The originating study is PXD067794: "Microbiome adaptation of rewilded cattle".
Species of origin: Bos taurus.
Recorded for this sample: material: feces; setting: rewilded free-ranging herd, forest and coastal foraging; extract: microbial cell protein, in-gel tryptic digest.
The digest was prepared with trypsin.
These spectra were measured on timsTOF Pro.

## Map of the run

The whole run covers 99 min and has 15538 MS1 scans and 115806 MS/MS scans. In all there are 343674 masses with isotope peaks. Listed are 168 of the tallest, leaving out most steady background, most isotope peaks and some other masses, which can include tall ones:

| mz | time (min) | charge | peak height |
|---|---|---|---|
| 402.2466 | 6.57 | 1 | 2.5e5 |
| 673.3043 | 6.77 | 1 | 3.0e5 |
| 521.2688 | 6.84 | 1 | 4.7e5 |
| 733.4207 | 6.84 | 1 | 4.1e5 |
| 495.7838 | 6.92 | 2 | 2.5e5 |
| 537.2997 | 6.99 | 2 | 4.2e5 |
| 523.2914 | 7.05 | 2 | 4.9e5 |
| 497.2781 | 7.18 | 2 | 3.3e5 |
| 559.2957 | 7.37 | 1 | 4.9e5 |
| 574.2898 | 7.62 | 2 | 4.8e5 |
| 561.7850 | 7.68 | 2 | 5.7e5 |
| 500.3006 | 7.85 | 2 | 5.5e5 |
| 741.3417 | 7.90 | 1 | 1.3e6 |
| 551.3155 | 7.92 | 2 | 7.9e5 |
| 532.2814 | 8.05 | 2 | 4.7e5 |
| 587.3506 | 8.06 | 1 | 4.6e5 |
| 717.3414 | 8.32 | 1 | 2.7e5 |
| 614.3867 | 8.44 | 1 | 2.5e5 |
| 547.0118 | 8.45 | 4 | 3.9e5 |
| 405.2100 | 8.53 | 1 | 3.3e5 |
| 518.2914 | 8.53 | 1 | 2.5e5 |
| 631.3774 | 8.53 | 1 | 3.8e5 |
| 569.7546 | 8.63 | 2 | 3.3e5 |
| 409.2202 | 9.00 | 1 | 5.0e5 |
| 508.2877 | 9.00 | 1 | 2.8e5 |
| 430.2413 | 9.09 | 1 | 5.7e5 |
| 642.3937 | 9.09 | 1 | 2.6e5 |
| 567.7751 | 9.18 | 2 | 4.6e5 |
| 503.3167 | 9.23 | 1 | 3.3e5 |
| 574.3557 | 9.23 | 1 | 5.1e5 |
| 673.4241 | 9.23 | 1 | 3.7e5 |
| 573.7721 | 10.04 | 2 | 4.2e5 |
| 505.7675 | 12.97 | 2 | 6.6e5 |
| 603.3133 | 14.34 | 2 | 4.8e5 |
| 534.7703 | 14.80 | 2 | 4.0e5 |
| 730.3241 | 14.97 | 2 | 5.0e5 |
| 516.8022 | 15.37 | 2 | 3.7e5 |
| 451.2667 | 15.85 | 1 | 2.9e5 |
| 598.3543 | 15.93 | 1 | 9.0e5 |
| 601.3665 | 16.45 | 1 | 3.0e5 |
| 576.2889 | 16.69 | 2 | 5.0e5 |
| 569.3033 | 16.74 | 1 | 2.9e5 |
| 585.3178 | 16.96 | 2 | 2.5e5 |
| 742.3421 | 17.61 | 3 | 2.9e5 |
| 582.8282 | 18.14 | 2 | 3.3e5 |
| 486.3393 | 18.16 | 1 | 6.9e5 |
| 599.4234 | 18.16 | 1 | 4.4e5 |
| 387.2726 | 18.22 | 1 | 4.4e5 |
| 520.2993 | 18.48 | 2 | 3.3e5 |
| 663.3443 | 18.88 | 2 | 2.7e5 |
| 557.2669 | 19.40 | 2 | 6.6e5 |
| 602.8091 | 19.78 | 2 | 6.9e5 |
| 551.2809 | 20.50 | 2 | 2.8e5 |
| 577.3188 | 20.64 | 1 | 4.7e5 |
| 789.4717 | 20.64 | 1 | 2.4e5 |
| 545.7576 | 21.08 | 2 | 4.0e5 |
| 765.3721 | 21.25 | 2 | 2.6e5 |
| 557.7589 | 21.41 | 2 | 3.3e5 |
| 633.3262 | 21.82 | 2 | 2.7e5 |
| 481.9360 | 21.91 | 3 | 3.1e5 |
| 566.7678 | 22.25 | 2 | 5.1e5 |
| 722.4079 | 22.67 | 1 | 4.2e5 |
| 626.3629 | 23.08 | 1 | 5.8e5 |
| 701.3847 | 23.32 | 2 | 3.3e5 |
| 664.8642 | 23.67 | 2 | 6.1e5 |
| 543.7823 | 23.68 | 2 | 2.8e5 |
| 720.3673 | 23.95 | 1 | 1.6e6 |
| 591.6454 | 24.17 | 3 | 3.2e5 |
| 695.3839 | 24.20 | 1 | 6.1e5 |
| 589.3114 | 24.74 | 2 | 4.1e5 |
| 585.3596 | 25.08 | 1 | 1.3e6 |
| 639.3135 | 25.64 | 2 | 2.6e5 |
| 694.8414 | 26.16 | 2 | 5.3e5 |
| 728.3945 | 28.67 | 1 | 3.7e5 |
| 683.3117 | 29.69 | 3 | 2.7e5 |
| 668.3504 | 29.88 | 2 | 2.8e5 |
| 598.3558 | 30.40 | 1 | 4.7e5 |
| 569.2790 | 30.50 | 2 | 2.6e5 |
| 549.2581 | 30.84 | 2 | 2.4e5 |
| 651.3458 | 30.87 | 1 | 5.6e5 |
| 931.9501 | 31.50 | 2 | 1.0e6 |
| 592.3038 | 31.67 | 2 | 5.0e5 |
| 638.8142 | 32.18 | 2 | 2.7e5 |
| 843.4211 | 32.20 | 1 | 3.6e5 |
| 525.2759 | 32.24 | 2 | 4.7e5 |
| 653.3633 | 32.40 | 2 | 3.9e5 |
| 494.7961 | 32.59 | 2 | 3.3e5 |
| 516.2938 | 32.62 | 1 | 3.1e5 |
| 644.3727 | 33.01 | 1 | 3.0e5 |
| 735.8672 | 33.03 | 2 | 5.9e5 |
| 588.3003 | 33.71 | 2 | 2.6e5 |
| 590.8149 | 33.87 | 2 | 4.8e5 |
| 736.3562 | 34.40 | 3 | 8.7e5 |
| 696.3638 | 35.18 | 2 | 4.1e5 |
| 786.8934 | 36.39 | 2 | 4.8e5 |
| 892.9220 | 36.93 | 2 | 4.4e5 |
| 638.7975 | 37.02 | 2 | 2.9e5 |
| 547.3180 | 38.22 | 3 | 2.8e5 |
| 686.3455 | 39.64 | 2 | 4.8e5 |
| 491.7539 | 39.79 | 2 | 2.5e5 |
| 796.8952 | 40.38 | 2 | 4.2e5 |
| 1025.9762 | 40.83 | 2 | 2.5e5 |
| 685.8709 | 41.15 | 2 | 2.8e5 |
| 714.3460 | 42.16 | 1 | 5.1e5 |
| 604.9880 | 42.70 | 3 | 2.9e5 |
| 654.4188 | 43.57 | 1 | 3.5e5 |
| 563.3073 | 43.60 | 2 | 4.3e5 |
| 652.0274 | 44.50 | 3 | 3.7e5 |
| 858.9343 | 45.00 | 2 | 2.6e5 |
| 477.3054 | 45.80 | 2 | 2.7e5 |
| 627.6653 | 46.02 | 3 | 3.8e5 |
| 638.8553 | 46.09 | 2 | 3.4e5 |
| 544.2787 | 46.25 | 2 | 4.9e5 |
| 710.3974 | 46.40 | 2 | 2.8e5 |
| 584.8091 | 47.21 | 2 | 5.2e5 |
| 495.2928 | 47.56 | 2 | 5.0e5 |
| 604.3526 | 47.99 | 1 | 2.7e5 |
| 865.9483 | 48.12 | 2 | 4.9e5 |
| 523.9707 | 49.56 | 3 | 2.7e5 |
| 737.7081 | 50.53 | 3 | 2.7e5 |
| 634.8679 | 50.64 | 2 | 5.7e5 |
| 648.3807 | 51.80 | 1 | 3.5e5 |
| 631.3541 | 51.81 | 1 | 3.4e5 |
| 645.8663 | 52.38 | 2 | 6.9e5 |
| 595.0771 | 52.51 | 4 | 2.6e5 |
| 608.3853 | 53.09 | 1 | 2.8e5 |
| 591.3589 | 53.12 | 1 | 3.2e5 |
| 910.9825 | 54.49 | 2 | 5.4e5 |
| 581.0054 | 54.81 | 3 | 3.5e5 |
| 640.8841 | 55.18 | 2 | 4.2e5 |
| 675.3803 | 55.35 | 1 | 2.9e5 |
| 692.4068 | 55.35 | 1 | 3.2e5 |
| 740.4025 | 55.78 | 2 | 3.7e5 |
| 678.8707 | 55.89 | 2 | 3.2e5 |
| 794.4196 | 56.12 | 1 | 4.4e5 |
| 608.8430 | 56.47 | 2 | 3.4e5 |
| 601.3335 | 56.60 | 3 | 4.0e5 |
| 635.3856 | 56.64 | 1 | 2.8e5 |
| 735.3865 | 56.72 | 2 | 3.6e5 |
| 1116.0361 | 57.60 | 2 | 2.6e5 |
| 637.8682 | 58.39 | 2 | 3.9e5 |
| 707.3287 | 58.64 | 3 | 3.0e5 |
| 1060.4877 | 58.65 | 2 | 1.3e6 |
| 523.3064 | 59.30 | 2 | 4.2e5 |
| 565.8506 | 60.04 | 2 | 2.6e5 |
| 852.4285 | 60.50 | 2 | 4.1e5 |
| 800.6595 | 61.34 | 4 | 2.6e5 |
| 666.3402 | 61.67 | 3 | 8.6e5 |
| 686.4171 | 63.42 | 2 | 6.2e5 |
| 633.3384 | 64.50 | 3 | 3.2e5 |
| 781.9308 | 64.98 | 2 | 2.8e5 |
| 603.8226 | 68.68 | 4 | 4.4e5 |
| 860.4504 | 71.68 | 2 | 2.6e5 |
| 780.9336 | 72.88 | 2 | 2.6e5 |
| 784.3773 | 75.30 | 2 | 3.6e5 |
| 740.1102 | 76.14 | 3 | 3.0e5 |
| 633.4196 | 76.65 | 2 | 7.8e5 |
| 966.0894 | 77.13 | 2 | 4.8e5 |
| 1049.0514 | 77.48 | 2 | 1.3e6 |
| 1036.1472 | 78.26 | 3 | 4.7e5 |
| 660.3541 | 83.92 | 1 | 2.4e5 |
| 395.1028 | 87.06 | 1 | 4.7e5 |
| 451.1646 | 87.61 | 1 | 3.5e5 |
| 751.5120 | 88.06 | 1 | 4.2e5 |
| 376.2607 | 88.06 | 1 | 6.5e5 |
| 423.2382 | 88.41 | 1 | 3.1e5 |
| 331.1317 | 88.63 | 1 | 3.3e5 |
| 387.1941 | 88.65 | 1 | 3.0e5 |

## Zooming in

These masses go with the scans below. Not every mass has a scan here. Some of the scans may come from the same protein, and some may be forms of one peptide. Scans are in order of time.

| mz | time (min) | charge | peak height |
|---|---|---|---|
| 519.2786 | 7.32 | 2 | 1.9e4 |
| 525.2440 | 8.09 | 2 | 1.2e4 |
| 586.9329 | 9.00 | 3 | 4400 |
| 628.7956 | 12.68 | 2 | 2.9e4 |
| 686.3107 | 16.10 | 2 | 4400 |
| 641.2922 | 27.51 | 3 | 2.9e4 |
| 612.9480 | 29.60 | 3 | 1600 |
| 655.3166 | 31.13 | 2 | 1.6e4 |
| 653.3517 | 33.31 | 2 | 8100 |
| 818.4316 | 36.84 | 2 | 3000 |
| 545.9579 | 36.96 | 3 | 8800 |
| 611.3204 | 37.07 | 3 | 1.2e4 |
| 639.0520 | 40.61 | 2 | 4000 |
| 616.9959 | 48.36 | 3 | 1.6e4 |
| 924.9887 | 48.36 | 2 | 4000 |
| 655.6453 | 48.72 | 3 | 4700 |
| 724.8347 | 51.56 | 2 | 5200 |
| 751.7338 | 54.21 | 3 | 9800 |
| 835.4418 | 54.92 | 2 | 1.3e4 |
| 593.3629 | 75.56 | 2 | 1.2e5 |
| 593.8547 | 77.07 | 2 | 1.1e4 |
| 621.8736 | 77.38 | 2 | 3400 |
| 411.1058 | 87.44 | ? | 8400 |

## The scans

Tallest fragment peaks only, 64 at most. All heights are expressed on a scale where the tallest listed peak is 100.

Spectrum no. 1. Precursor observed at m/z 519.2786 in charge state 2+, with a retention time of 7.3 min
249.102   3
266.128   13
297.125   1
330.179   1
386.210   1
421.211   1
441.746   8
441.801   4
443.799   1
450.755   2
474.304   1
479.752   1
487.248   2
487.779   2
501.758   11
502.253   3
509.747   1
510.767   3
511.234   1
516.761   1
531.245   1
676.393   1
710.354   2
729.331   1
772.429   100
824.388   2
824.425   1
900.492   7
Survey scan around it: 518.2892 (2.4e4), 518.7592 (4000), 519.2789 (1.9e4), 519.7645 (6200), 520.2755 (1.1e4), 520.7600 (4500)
Fragment assignments: nothing assigned
Call: no confident match

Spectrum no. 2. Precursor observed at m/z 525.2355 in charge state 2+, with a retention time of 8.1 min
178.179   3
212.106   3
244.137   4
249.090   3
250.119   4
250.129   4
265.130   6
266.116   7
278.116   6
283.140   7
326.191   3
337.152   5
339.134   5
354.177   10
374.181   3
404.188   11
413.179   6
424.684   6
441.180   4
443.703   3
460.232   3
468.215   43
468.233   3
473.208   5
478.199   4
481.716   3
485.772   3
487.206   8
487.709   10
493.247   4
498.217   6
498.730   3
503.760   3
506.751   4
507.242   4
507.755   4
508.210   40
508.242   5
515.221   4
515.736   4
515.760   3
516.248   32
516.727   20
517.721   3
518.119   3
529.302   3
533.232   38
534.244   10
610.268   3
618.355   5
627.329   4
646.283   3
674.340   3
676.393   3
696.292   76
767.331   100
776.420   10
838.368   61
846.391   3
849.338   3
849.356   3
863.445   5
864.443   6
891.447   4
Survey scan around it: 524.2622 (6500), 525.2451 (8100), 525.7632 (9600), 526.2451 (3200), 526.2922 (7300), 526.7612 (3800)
Fragment assignments: {"404.19": "y3", "533.23": "y4", "696.29": "y5", "767.33": "y6", "838.37": "y7", "468.22": "y8^2", "212.11": "b2", "283.14": "b3", "354.18": "b4", "646.28": "b6", "515.22": "y4-H2O", "265.13": "b3-H2O", "266.12": "b3-NH3", "337.15": "b4-NH3", "516.73": "precursor-NH3^2"}
Call: NPAAYENDR
Estimated probability: 99%
Source protein: Cytochrome b-c1 complex subunit 8 (UQCRQ, P13271)

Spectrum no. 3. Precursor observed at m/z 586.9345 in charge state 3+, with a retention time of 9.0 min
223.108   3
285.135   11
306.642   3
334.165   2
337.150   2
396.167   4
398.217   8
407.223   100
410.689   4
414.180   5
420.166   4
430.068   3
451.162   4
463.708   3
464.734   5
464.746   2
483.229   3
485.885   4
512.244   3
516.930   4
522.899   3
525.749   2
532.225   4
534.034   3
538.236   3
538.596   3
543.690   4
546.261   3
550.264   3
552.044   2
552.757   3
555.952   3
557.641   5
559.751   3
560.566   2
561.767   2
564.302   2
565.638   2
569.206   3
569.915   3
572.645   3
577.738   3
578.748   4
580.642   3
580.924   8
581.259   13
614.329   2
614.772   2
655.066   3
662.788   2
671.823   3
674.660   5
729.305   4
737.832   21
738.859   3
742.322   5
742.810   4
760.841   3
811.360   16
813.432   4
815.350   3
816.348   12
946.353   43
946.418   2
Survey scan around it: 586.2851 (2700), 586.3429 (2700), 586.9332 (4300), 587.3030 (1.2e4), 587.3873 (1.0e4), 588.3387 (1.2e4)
Fragment assignments: {"813.43": "y6", "407.22": "y6^2", "464.73": "y7^2", "737.83": "y12^2", "811.36": "y13^2", "285.14": "b2", "414.18": "b3", "946.35": "b8", "742.32": "b12^2", "398.22": "y6-H2O^2", "396.17": "b3-H2O", "580.92": "precursor-H2O^3", "581.26": "precursor-NH3^3"}
Call: HFESQSDDPRFHEK
Estimated probability: 90%
Source protein: Caspase-3 (CASP7, A0AAA9S706)

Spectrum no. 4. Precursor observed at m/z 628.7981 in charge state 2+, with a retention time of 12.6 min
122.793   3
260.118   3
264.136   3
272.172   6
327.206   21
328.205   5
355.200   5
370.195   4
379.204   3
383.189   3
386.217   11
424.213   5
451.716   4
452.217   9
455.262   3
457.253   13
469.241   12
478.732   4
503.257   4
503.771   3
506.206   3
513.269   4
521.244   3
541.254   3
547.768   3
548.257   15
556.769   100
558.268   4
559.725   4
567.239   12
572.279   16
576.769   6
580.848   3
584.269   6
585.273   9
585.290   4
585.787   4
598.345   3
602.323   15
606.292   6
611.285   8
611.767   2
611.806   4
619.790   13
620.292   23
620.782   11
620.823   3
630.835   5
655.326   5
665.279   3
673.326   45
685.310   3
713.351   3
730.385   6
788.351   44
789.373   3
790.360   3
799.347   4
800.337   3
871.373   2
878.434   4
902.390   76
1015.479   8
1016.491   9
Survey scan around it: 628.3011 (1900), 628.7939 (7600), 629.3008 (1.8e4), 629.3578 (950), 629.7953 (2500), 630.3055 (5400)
Fragment assignments: {"272.17": "y2", "386.22": "y3", "457.25": "y4", "572.28": "y5", "673.33": "y6", "788.35": "y7", "902.39": "y8", "1015.48": "y9", "556.77": "y10^2", "585.27": "y11^2", "355.20": "b4", "469.24": "b5", "584.27": "b6", "685.31": "b7", "800.34": "b8", "871.37": "b9", "655.33": "y6-H2O", "547.77": "y10-H2O^2", "548.26": "y10-NH3^2", "576.77": "y11-NH3^2", "452.22": "b5-NH3", "567.24": "b6-NH3", "619.79": "precursor-H2O^2", "620.29": "precursor-NH3^2", "1016.49": "y9+i"}
Call: SGPINDTDANPR
Estimated probability: 99%
Source protein: Caspase-3 (CASP7, A0AAA9S706)

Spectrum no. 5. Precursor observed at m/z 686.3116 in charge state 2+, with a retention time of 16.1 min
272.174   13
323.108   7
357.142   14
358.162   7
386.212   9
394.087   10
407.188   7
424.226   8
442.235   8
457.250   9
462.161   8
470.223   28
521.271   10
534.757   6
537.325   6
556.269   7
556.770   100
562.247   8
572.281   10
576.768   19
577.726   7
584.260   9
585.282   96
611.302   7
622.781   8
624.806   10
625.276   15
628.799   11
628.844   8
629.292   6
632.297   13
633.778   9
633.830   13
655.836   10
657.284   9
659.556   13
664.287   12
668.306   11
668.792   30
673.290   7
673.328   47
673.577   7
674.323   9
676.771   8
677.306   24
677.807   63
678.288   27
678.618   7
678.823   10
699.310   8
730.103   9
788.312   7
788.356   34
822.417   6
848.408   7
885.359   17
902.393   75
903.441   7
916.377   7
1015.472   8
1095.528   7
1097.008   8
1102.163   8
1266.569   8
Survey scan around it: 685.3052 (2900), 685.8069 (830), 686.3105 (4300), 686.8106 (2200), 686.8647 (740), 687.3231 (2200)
Compared with scan 4, the neutral mass is about 115.03 Da heavier. Recurring here: that scan's y4, y5, y6, y7, y8, y9, y10^2 and y11^2. Moved by the same mass: that scan's b4 to 470.22 (b5 here), b5 to 584.26 (b6 here).
Fragment assignments: {"272.17": "y2", "386.21": "y3", "457.25": "y4", "572.28": "y5", "673.33": "y6", "788.36": "y7", "902.39": "y8", "1015.47": "y9", "556.77": "y10^2", "585.28": "y11^2", "628.80": "y12^2", "357.14": "b4", "470.22": "b5", "584.26": "b6", "885.36": "y8-NH3", "1095.53": "y10-NH3", "576.77": "y11-NH3^2", "677.31": "precursor-H2O^2", "677.81": "precursor-NH3^2"}
Call: DSGPINDTDANPR
Estimated probability: 99%
Source protein: Caspase-3 (CASP7, A0AAA9S706)

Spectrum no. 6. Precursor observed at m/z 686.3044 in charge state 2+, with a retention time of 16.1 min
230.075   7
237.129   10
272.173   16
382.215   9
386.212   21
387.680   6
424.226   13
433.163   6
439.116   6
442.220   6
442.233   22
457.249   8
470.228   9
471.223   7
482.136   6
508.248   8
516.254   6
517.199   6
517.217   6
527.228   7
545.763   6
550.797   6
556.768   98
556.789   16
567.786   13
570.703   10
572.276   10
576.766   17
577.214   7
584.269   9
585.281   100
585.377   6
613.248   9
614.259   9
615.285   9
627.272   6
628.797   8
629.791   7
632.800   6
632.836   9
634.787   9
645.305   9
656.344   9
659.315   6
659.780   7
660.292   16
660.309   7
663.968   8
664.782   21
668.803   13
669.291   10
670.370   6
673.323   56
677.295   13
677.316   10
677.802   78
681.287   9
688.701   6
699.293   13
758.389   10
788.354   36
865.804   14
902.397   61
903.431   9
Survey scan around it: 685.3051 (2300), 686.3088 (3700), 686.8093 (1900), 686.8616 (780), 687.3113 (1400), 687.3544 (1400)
The same precursor as scan 5 and at about the same time. Recurring here: that scan's y4, y5, y6, y7, y8, y10^2, y11^2 and y12^2.
Fragment assignments: {"272.17": "y2", "386.21": "y3", "457.25": "y4", "572.28": "y5", "673.32": "y6", "788.35": "y7", "902.40": "y8", "508.25": "y9^2", "556.77": "y10^2", "585.28": "y11^2", "628.80": "y12^2", "470.23": "b5", "584.27": "b6", "699.29": "b7", "576.77": "y11-NH3^2", "681.29": "b7-H2O", "677.30": "precursor-H2O^2", "677.80": "precursor-NH3^2", "230.08": "internal-ND"}
Call: DSGPINDTDANPR
Estimated probability: 90%
Source protein: Caspase-3 (CASP7, A0AAA9S706)

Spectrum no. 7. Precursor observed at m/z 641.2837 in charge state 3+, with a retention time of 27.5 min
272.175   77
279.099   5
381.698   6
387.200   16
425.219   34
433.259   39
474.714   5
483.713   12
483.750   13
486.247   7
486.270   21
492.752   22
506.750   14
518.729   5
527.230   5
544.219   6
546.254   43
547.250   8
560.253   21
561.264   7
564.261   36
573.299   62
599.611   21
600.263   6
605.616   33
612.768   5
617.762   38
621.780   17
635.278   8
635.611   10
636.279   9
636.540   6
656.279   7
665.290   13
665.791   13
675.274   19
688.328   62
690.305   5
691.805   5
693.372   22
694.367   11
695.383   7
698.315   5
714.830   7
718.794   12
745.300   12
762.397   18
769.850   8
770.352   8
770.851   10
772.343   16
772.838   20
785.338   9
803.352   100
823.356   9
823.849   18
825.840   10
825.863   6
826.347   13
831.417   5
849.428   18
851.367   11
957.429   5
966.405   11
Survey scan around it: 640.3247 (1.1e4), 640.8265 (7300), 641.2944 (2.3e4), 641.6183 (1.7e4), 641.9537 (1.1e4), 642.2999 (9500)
Fragment assignments: {"272.18": "y2", "387.20": "y3", "612.77": "b10^2", "745.30": "y12-H2O^2", "635.28": "precursor-NH3^3", "635.61": "precursor-NH3^3+i"}
Call: QREESYSRMGYM(+15.99)DPR at M+1
Estimated probability: 15%
Competing matches: QREESYSRM(+15.99)GYMDPR at M+1 (confidence 10%)
Too few site-determining ions to place the modification firmly.
Source protein: Splicing factor proline and glutamine rich (SFPQ, E1BQ37), if the peptide is right

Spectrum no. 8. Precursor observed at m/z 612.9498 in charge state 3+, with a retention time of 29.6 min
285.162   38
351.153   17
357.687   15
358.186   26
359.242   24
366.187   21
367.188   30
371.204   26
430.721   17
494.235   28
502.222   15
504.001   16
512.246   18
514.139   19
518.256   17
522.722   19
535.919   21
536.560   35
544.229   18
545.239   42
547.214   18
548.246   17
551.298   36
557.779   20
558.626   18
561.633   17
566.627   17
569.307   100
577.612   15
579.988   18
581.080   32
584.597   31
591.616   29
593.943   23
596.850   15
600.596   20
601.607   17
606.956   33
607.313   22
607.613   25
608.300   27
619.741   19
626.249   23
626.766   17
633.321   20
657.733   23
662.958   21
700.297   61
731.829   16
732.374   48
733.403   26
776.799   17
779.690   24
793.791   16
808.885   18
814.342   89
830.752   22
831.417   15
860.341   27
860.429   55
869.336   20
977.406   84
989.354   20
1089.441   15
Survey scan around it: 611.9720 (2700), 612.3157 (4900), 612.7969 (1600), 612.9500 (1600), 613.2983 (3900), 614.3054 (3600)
Fragment assignments: {"700.30": "y5", "814.34": "y6", "977.41": "y7", "371.20": "b3", "569.31": "b5", "732.37": "b6", "860.43": "b7", "430.72": "b7^2", "512.25": "b8^2", "544.23": "y8-H2O^2", "626.25": "y9-NH3^2", "551.30": "b5-H2O", "357.69": "b6-H2O^2"}
Call: DRVPTYQYNM(+31.99)NFEK
Estimated probability: 35%
Source protein: Caspase-3 (CASP7, A0AAA9S706), if the peptide is right

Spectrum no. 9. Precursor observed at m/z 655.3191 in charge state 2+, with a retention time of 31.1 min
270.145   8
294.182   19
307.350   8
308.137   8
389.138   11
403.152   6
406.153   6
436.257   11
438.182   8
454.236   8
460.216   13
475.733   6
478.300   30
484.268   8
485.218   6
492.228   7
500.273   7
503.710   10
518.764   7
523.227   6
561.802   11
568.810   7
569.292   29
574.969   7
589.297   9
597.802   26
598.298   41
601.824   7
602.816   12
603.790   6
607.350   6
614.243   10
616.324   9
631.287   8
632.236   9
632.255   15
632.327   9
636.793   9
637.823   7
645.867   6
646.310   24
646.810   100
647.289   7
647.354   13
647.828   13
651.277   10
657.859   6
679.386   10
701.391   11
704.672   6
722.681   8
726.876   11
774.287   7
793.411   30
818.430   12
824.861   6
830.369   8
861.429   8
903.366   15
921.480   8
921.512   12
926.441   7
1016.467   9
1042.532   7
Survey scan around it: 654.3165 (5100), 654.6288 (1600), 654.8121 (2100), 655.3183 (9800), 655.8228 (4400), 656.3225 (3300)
Fragment assignments: {"294.18": "y2", "478.30": "y4", "607.35": "y5", "793.41": "y7", "921.51": "y8", "518.76": "y9^2", "569.29": "y10^2", "597.80": "y11^2", "389.14": "b4", "632.26": "b6", "903.37": "b9", "1016.47": "b10", "589.30": "y11-NH3^2", "614.24": "b6-H2O", "646.31": "precursor-H2O^2", "646.81": "precursor-NH3^2"}
Call: N(+0.98)GTDKDAEALFK
Estimated probability: 98%
Source protein: Caspase-3 (CASP7, A0AAA9S706)

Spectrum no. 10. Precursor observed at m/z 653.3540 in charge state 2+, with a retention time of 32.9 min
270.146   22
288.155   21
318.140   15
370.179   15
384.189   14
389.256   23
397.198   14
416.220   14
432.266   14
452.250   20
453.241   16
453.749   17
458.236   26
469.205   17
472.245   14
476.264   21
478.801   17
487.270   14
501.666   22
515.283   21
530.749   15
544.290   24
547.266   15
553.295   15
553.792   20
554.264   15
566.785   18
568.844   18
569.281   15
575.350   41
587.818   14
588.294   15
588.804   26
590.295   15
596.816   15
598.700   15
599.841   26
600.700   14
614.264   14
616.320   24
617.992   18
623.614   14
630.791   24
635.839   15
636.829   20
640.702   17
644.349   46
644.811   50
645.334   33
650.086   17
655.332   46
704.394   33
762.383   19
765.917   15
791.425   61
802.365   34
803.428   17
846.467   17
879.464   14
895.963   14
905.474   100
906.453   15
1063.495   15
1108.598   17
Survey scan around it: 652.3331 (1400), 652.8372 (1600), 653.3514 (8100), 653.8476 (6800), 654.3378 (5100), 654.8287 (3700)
Fragment assignments: {"389.26": "y3", "575.35": "y5", "704.39": "y6", "791.43": "y7", "905.47": "y8", "453.24": "y8^2", "553.30": "y10^2", "596.82": "y11^2", "288.16": "b3", "515.28": "b5", "544.29": "y10-H2O^2", "588.29": "y11-NH3^2", "270.15": "b3-H2O", "644.35": "precursor-H2O^2", "553.79": "y10^2+i"}
Call: LSSLNSEVSTIR
Estimated probability: 99%
Source protein: Adhesion G protein-coupled receptor E3 (ADGRE3, G5E538)

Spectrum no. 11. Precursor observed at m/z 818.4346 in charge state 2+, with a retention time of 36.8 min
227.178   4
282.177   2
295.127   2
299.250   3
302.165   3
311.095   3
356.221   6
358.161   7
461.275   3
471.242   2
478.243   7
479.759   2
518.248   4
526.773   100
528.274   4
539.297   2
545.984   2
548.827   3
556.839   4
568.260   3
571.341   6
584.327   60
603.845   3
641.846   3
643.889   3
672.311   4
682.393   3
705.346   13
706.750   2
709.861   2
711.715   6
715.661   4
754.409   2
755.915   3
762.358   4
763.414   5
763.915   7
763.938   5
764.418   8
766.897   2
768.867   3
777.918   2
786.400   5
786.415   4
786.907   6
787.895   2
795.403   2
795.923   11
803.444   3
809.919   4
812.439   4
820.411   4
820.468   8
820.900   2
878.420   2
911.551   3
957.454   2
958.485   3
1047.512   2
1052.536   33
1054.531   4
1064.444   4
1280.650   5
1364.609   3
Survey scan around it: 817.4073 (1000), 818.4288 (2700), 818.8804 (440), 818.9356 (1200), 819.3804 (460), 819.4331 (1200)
Fragment assignments: {"518.25": "y4", "478.24": "y8^2", "1052.54": "y9", "526.77": "y9^2", "1280.65": "y11", "705.35": "y12^2", "227.18": "b2", "356.22": "b3", "584.33": "b5", "809.92": "precursor-NH3^2", "358.16": "internal-ELD", "471.24": "internal-LELD"}
Call: LLELDPPPKDVEDR
Estimated probability: 90%
Source protein: Cathelicidin-3 (CATHL3, P19661)

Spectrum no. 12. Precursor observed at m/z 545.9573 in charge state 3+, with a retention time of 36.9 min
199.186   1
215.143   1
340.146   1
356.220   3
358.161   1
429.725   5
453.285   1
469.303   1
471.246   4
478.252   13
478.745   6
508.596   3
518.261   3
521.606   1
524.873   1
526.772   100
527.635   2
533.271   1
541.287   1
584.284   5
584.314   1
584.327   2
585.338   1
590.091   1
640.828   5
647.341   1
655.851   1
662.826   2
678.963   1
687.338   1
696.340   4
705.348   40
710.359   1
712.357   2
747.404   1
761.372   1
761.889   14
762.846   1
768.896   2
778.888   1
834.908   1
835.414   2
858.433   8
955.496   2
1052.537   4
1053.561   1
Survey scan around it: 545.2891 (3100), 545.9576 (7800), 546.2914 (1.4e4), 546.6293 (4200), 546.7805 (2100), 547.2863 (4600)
Same neutral mass as scan 11, in a different charge state and at about the same time. The peaks in common include scan 11's b3, b5, y8^2, y9, y9^2 and y12^2.
Fragment assignments: {"518.26": "y4", "761.37": "y6", "858.43": "y7", "429.73": "y7^2", "955.50": "y8", "478.25": "y8^2", "1052.54": "y9", "526.77": "y9^2", "584.28": "y10^2", "640.83": "y11^2", "705.35": "y12^2", "761.89": "y13^2", "356.22": "b3", "469.30": "b4", "584.33": "b5", "696.34": "y12-H2O^2", "358.16": "internal-ELD", "471.25": "internal-LELD"}
Call: LLELDPPPKDVEDR
Estimated probability: 99%
Source protein: Cathelicidin-3 (CATHL3, P19661)

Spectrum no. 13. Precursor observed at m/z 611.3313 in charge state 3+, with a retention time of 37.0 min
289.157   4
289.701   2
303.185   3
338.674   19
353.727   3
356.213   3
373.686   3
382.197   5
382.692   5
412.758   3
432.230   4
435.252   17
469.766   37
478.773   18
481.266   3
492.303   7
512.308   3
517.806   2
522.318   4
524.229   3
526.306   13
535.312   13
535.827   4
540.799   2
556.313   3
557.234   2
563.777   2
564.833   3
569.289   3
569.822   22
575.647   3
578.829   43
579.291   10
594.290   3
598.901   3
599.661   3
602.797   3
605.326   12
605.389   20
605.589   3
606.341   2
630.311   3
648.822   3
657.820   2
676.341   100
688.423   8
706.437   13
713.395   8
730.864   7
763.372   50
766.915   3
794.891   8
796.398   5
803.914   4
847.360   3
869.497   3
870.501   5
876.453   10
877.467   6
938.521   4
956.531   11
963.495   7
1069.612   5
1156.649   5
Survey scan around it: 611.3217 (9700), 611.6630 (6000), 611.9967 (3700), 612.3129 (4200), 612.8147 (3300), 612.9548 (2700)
Fragment assignments: {"579.29": "y4", "676.34": "y5", "338.67": "y5^2", "763.37": "y6", "382.20": "y6^2", "876.45": "y7", "963.50": "y8", "563.78": "y9^2", "492.30": "b4", "605.39": "b5", "706.44": "b6", "353.73": "b6^2", "869.50": "b7", "435.25": "b7^2", "956.53": "b8", "478.77": "b8^2", "1069.61": "b9", "535.31": "b9^2", "1156.65": "b10", "578.83": "b10^2", "688.42": "b6-H2O", "938.52": "b8-H2O", "469.77": "b8-H2O^2", "526.31": "b9-H2O^2", "569.82": "b10-H2O^2", "605.33": "precursor-H2O^3"}
Call: VRHVITYSLSPFEQR
Estimated probability: 99%
Source protein: Cytochrome b-c1 complex subunit 8 (UQCRQ, P13271)

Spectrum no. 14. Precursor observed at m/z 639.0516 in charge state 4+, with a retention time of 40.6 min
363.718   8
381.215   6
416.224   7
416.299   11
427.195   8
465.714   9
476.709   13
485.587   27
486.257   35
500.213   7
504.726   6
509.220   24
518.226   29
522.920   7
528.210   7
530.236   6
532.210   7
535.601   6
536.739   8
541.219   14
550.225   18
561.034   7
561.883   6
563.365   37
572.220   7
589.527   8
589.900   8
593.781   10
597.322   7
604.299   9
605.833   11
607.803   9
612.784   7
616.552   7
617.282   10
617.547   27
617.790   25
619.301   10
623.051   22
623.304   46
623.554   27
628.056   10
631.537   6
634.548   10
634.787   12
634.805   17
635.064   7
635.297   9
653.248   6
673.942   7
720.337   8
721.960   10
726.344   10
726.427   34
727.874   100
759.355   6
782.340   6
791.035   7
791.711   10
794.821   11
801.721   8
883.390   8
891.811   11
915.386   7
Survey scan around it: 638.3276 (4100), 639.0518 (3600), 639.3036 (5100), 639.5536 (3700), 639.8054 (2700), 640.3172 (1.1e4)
Fragment assignments: {"416.30": "y3", "563.37": "y4", "726.43": "y5", "363.72": "y5^2", "605.83": "y9^2", "727.87": "y11^2", "485.59": "y11^3", "550.23": "b9^2", "597.32": "y9-NH3^2", "541.22": "b9-H2O^2", "623.05": "precursor-CH4SO^4", "634.55": "precursor-H2O^4", "634.79": "precursor-NH3^4", "623.30": "precursor-CH4SO^4+i", "623.55": "precursor-CH4SO^4+2i", "634.81": "precursor-H2O^4+i"}
Call: SPEMKDFTM(+31.99)PM(+15.99)QDQLYFIKR
Estimated probability: 35%
Source protein: Ovarian and testicular apolipoprotein N (ApoN, Q68RU0), if the peptide is right

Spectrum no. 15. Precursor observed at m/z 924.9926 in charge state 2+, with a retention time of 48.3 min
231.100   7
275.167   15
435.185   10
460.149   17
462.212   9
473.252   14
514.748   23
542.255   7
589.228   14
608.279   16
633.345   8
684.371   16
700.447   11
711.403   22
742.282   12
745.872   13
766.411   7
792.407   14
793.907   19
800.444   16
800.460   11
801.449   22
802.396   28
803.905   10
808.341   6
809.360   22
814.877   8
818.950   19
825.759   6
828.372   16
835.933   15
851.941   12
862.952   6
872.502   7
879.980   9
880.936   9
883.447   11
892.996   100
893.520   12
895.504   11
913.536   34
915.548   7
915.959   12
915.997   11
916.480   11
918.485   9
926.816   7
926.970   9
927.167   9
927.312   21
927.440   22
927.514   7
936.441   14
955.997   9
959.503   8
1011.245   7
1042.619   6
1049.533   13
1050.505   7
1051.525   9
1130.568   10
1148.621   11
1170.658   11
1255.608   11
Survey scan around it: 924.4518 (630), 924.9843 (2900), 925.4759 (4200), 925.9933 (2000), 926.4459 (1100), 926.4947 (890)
Fragment assignments: {"800.44": "y7", "913.54": "y8", "1170.66": "y10", "608.28": "b5", "808.34": "b7", "936.44": "b8", "1049.53": "b9", "745.87": "b13^2", "802.40": "b14^2", "851.94": "b15^2", "793.91": "b14-NH3^2", "916.00": "precursor-H2O^2", "916.48": "precursor-NH3^2"}
Call: M(+15.99)IAEFAEKLPNTELVK
Estimated probability: 99%
Source protein: Ovarian and testicular apolipoprotein N (ApoN, Q68RU0)

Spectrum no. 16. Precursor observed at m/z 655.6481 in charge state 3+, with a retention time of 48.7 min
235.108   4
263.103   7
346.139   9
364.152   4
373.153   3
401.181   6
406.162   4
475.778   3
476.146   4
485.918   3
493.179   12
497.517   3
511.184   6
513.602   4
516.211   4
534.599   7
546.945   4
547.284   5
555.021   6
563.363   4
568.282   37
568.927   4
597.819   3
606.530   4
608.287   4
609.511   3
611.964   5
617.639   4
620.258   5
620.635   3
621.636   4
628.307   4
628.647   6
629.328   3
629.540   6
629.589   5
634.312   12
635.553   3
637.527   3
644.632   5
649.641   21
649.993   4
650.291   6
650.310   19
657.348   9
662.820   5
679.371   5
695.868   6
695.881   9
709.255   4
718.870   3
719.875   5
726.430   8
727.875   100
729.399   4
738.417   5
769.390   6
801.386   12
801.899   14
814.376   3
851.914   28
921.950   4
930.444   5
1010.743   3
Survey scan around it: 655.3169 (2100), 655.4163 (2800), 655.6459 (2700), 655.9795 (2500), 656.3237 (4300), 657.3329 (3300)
Fragment assignments: {"563.36": "y4", "726.43": "y5", "727.88": "y11^2", "801.39": "y12^2", "534.60": "y12^3", "851.91": "y13^2", "568.28": "y13^3", "263.10": "b2", "364.15": "b3", "511.18": "b4", "475.78": "y7-NH3^2", "718.87": "y11-H2O^2", "769.39": "y12-CH4SO^2", "346.14": "b3-H2O", "493.18": "b4-H2O", "235.11": "a2", "634.31": "precursor-CH4SO^3", "649.64": "precursor-H2O^3", "373.15": "internal-PM(+15.99)Q"}
Call: DFTM(+15.99)PM(+15.99)QDQLYFIKR
Estimated probability: 90%
Source protein: Ovarian and testicular apolipoprotein N (ApoN, Q68RU0)

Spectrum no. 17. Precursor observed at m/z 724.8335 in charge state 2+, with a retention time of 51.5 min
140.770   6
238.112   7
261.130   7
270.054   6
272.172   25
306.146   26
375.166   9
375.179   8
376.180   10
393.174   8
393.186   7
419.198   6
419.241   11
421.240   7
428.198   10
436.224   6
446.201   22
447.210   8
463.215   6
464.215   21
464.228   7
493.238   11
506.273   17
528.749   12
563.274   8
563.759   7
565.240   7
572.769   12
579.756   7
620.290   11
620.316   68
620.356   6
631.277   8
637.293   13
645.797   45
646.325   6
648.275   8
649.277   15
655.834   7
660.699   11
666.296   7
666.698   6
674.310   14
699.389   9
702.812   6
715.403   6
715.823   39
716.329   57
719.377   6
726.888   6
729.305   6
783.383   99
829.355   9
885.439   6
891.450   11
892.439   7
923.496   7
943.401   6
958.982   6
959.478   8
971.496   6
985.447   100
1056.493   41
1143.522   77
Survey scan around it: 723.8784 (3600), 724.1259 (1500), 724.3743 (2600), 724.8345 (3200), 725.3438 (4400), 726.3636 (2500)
Fragment assignments: {"272.17": "y2", "419.24": "y3", "506.27": "y4", "620.32": "y5", "783.38": "y6", "985.45": "y7", "493.24": "y7^2", "1056.49": "y8", "528.75": "y8^2", "1143.52": "y9", "645.80": "y10^2", "674.31": "y11^2", "306.15": "b3", "393.17": "b4", "464.22": "b5", "666.30": "b6", "829.36": "b7", "943.40": "b8", "563.76": "y9-NH3^2", "637.29": "y10-NH3^2", "375.17": "b4-H2O", "446.20": "b5-H2O", "648.28": "b6-H2O", "715.82": "precursor-H2O^2", "716.33": "precursor-NH3^2"}
Call: TGFSAW(+15.99)YNSFPR
Estimated probability: 90%
Source protein: Scavenger receptor cysteine-rich domain-containing protein DMBT1 (DMBT1, A0AAA9RXP2)

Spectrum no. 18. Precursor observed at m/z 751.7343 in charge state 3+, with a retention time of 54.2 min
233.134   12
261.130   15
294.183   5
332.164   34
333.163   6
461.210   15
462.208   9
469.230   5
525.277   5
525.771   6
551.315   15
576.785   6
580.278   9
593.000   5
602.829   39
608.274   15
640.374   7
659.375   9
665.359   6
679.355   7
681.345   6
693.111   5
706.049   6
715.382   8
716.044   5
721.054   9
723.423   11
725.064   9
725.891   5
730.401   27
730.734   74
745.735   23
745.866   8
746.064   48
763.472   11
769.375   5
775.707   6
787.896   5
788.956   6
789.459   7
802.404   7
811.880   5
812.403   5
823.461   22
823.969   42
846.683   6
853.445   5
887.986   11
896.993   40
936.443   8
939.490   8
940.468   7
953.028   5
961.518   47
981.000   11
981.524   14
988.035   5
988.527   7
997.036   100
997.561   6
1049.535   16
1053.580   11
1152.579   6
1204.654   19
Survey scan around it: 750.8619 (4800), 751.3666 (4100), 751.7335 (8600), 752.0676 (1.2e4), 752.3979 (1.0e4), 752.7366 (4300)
Compared with scan 15, the neutral mass is about 404.21 Da heavier. The peaks in common include that scan's b5, b8, b9, b13^2 and b14^2. Moved by the same mass: scan 15's y7 to 1204.65 (y10 here).
Fragment assignments: {"294.18": "y2", "551.32": "y4", "763.47": "y6", "1204.65": "y10", "602.83": "y10^2", "659.38": "y11^2", "723.42": "y12^2", "823.46": "y14^2", "896.99": "y15^2", "961.52": "y16^2", "997.04": "y17^2", "1053.58": "y18^2", "261.13": "b2", "332.16": "b3", "461.21": "b4", "608.27": "b5", "936.44": "b8", "1049.54": "b9", "525.28": "b9^2", "681.35": "b12^2", "745.87": "b13^2", "802.40": "b14^2", "887.99": "y15-H2O^2", "988.04": "y17-H2O^2", "988.53": "y17-NH3^2", "233.13": "a2", "580.28": "a5", "730.40": "precursor-CH4SO^3", "745.74": "precursor-H2O^3", "746.06": "precursor-NH3^3", "823.97": "y14^2+i"}
Call: M(+15.99)IAEFAEKLPNTELVKEFK
Estimated probability: 99%
Source protein: Ovarian and testicular apolipoprotein N (ApoN, Q68RU0)

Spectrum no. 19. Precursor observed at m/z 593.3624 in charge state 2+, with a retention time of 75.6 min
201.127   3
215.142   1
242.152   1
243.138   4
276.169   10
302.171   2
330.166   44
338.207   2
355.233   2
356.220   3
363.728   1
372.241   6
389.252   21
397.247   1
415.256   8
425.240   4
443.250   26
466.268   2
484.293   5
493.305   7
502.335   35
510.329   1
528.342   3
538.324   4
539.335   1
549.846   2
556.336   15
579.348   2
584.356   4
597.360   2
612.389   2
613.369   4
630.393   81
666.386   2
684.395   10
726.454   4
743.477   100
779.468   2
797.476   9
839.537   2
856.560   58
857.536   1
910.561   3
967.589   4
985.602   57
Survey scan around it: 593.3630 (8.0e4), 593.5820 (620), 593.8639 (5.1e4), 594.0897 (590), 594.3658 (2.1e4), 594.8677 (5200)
Fragment assignments: {"276.17": "y2", "389.25": "y3", "502.34": "y4", "630.39": "y5", "743.48": "y6", "372.24": "y6^2", "856.56": "y7", "985.60": "y8", "493.31": "y8^2", "549.85": "y9^2", "201.13": "b2", "330.17": "b3", "443.25": "b4", "556.34": "b5", "684.40": "b6", "797.48": "b7", "910.56": "b8", "612.39": "y5-H2O", "613.37": "y5-NH3", "726.45": "y6-NH3", "363.73": "y6-NH3^2", "839.54": "y7-NH3", "967.59": "y8-H2O", "425.24": "b4-H2O", "538.32": "b5-H2O", "666.39": "b6-H2O", "779.47": "b7-H2O", "302.17": "a3", "415.26": "a4", "528.34": "a5", "584.36": "precursor-H2O^2", "338.21": "internal-LEI-H2O", "355.23": "internal-ILQ", "356.22": "internal-LEI"}
Call: SLEILQILTR
Estimated probability: 99%
Source protein: Caspase-3 (CASP7, A0AAA9S706)

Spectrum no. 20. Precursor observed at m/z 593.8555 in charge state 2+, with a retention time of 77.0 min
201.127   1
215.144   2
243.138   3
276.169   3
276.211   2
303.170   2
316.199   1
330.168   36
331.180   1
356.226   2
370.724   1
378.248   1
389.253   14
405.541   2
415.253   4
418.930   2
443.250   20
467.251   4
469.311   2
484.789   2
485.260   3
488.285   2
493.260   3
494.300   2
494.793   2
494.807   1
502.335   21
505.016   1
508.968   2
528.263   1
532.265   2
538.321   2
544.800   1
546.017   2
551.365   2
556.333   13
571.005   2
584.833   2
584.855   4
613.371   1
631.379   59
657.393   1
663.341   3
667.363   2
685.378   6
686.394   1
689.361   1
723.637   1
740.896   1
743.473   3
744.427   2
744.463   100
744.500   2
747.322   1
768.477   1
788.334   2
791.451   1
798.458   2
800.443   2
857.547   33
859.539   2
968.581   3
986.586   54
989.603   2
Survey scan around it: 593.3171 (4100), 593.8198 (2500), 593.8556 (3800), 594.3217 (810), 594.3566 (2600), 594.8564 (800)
Relative to scan 19, this peptide measures about 0.99 Da heavier. Shared peaks include scan 19's b2, b3, b4, b5, y2, y3 and y4. Moved by the same mass: that scan's b6 to 685.38, b7 to 798.46, y5 to 631.38, y6 to 744.46, y7 to 857.55.
Fragment assignments: {"276.17": "y2", "389.25": "y3", "502.34": "y4", "631.38": "y5", "744.46": "y6", "857.55": "y7", "986.59": "y8", "201.13": "b2", "330.17": "b3", "443.25": "b4", "556.33": "b5", "685.38": "b6", "798.46": "b7", "613.37": "y5-H2O", "968.58": "y8-H2O", "484.79": "y8-H2O^2", "538.32": "b5-H2O", "667.36": "b6-H2O", "415.25": "a4", "584.86": "precursor-H2O^2", "485.26": "internal-EILQ(+0.98)"}
Call: SLEILQ(+0.98)ILTR
Estimated probability: 99%
Source protein: Caspase-3 (CASP7, A0AAA9S706)

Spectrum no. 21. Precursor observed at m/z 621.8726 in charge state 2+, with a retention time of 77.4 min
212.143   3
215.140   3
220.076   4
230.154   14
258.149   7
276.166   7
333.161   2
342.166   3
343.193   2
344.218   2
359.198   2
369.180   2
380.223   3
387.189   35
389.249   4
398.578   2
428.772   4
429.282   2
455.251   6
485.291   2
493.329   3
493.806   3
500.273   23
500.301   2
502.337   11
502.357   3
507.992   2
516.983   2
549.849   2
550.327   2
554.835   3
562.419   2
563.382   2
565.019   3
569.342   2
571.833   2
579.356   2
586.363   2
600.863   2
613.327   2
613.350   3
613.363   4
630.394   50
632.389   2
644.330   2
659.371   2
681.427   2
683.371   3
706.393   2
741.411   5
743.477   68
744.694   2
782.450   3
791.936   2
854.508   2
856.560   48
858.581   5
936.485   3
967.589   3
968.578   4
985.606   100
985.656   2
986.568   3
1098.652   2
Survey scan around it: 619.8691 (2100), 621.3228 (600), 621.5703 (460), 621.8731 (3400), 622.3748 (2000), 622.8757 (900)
Relative to scan 19, the neutral mass is about 57.02 Da heavier. The peaks in common include scan 19's y2, y3, y4, y5, y6, y7, y8 and y9^2. Shifted by that mass: that scan's b2 to 258.15, b3 to 387.19, b4 to 500.27, b5 to 613.35, b6 to 741.41.
Fragment assignments: {"276.17": "y2", "389.25": "y3", "502.34": "y4", "630.39": "y5", "743.48": "y6", "856.56": "y7", "985.61": "y8", "549.85": "y9^2", "258.15": "b2", "387.19": "b3", "500.27": "b4", "613.35": "b5", "741.41": "b6", "854.51": "b7", "967.59": "b8", "968.58": "y8-NH3", "369.18": "b3-H2O", "230.15": "a2", "359.20": "a3", "613.36": "precursor-NH3^2", "215.14": "internal-LT"}
Call: (+57.02)-SLEILQILTR
Estimated probability: 80%
Source protein: Caspase-3 (CASP7, A0AAA9S706), if the peptide is right

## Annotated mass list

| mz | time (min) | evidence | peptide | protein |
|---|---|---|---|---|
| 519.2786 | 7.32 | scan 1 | unassigned | - |
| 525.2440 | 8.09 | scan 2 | NPAAYENDR | UQCRQ |
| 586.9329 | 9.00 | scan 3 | HFESQSDDPRFHEK | CASP7 |
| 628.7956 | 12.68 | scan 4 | SGPINDTDANPR | CASP7 |
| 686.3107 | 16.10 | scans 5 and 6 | DSGPINDTDANPR | CASP7 |
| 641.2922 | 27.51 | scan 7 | QREESYSRMGYM(+15.99)DPR at M+1 (only a guess) | SFPQ, if the peptide is right |
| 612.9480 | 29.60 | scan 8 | DRVPTYQYNM(+31.99)NFEK (only a guess) | CASP7, if the peptide is right |
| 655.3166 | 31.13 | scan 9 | N(+0.98)GTDKDAEALFK | CASP7 |
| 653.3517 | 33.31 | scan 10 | LSSLNSEVSTIR | ADGRE3 |
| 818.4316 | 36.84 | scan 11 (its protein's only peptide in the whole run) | LLELDPPPKDVEDR | CATHL3 (rests on one peptide) |
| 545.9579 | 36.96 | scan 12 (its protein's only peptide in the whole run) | LLELDPPPKDVEDR | CATHL3 (rests on one peptide) |
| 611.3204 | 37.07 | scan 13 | VRHVITYSLSPFEQR | UQCRQ |
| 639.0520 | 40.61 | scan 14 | SPEMKDFTM(+31.99)PM(+15.99)QDQLYFIKR (only a guess) | ApoN, if the peptide is right |
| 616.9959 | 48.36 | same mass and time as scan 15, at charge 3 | M(+15.99)IAEFAEKLPNTELVK | ApoN |
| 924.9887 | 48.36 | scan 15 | M(+15.99)IAEFAEKLPNTELVK | ApoN |
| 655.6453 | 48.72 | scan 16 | DFTM(+15.99)PM(+15.99)QDQLYFIKR | ApoN |
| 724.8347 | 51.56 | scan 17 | TGFSAW(+15.99)YNSFPR | DMBT1 |
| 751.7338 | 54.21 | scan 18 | M(+15.99)IAEFAEKLPNTELVKEFK | ApoN |
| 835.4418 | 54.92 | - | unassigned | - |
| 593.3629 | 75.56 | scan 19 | SLEILQILTR | CASP7 |
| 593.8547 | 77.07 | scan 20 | SLEILQ(+0.98)ILTR | CASP7 |
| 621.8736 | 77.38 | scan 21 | (+57.02)-SLEILQILTR (uncertain) | CASP7, if the peptide is right |
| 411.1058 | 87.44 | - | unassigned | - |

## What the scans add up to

- Scans 2 and 13: 2 peptides of Cytochrome b-c1 complex subunit 8 (UQCRQ, P13271). These scans cover residues 11-25 and 74-82 of its 82 residues.
- Scans 3, 4, 5, 6, 9, 19 and 20: 5 peptides of Caspase-3 (CASP7, A0AAA9S706). These scans cover residues 116-127, 226-238, 283-292 and 300-313 of its 329 residues. Scans 8 and 21 may belong here too.
- Scans 15, 16 and 18: 3 peptides of Ovarian and testicular apolipoprotein N (ApoN, Q68RU0). These scans cover residues 172-190 and 223-237 of its 259 residues. Scan 14 may belong here too.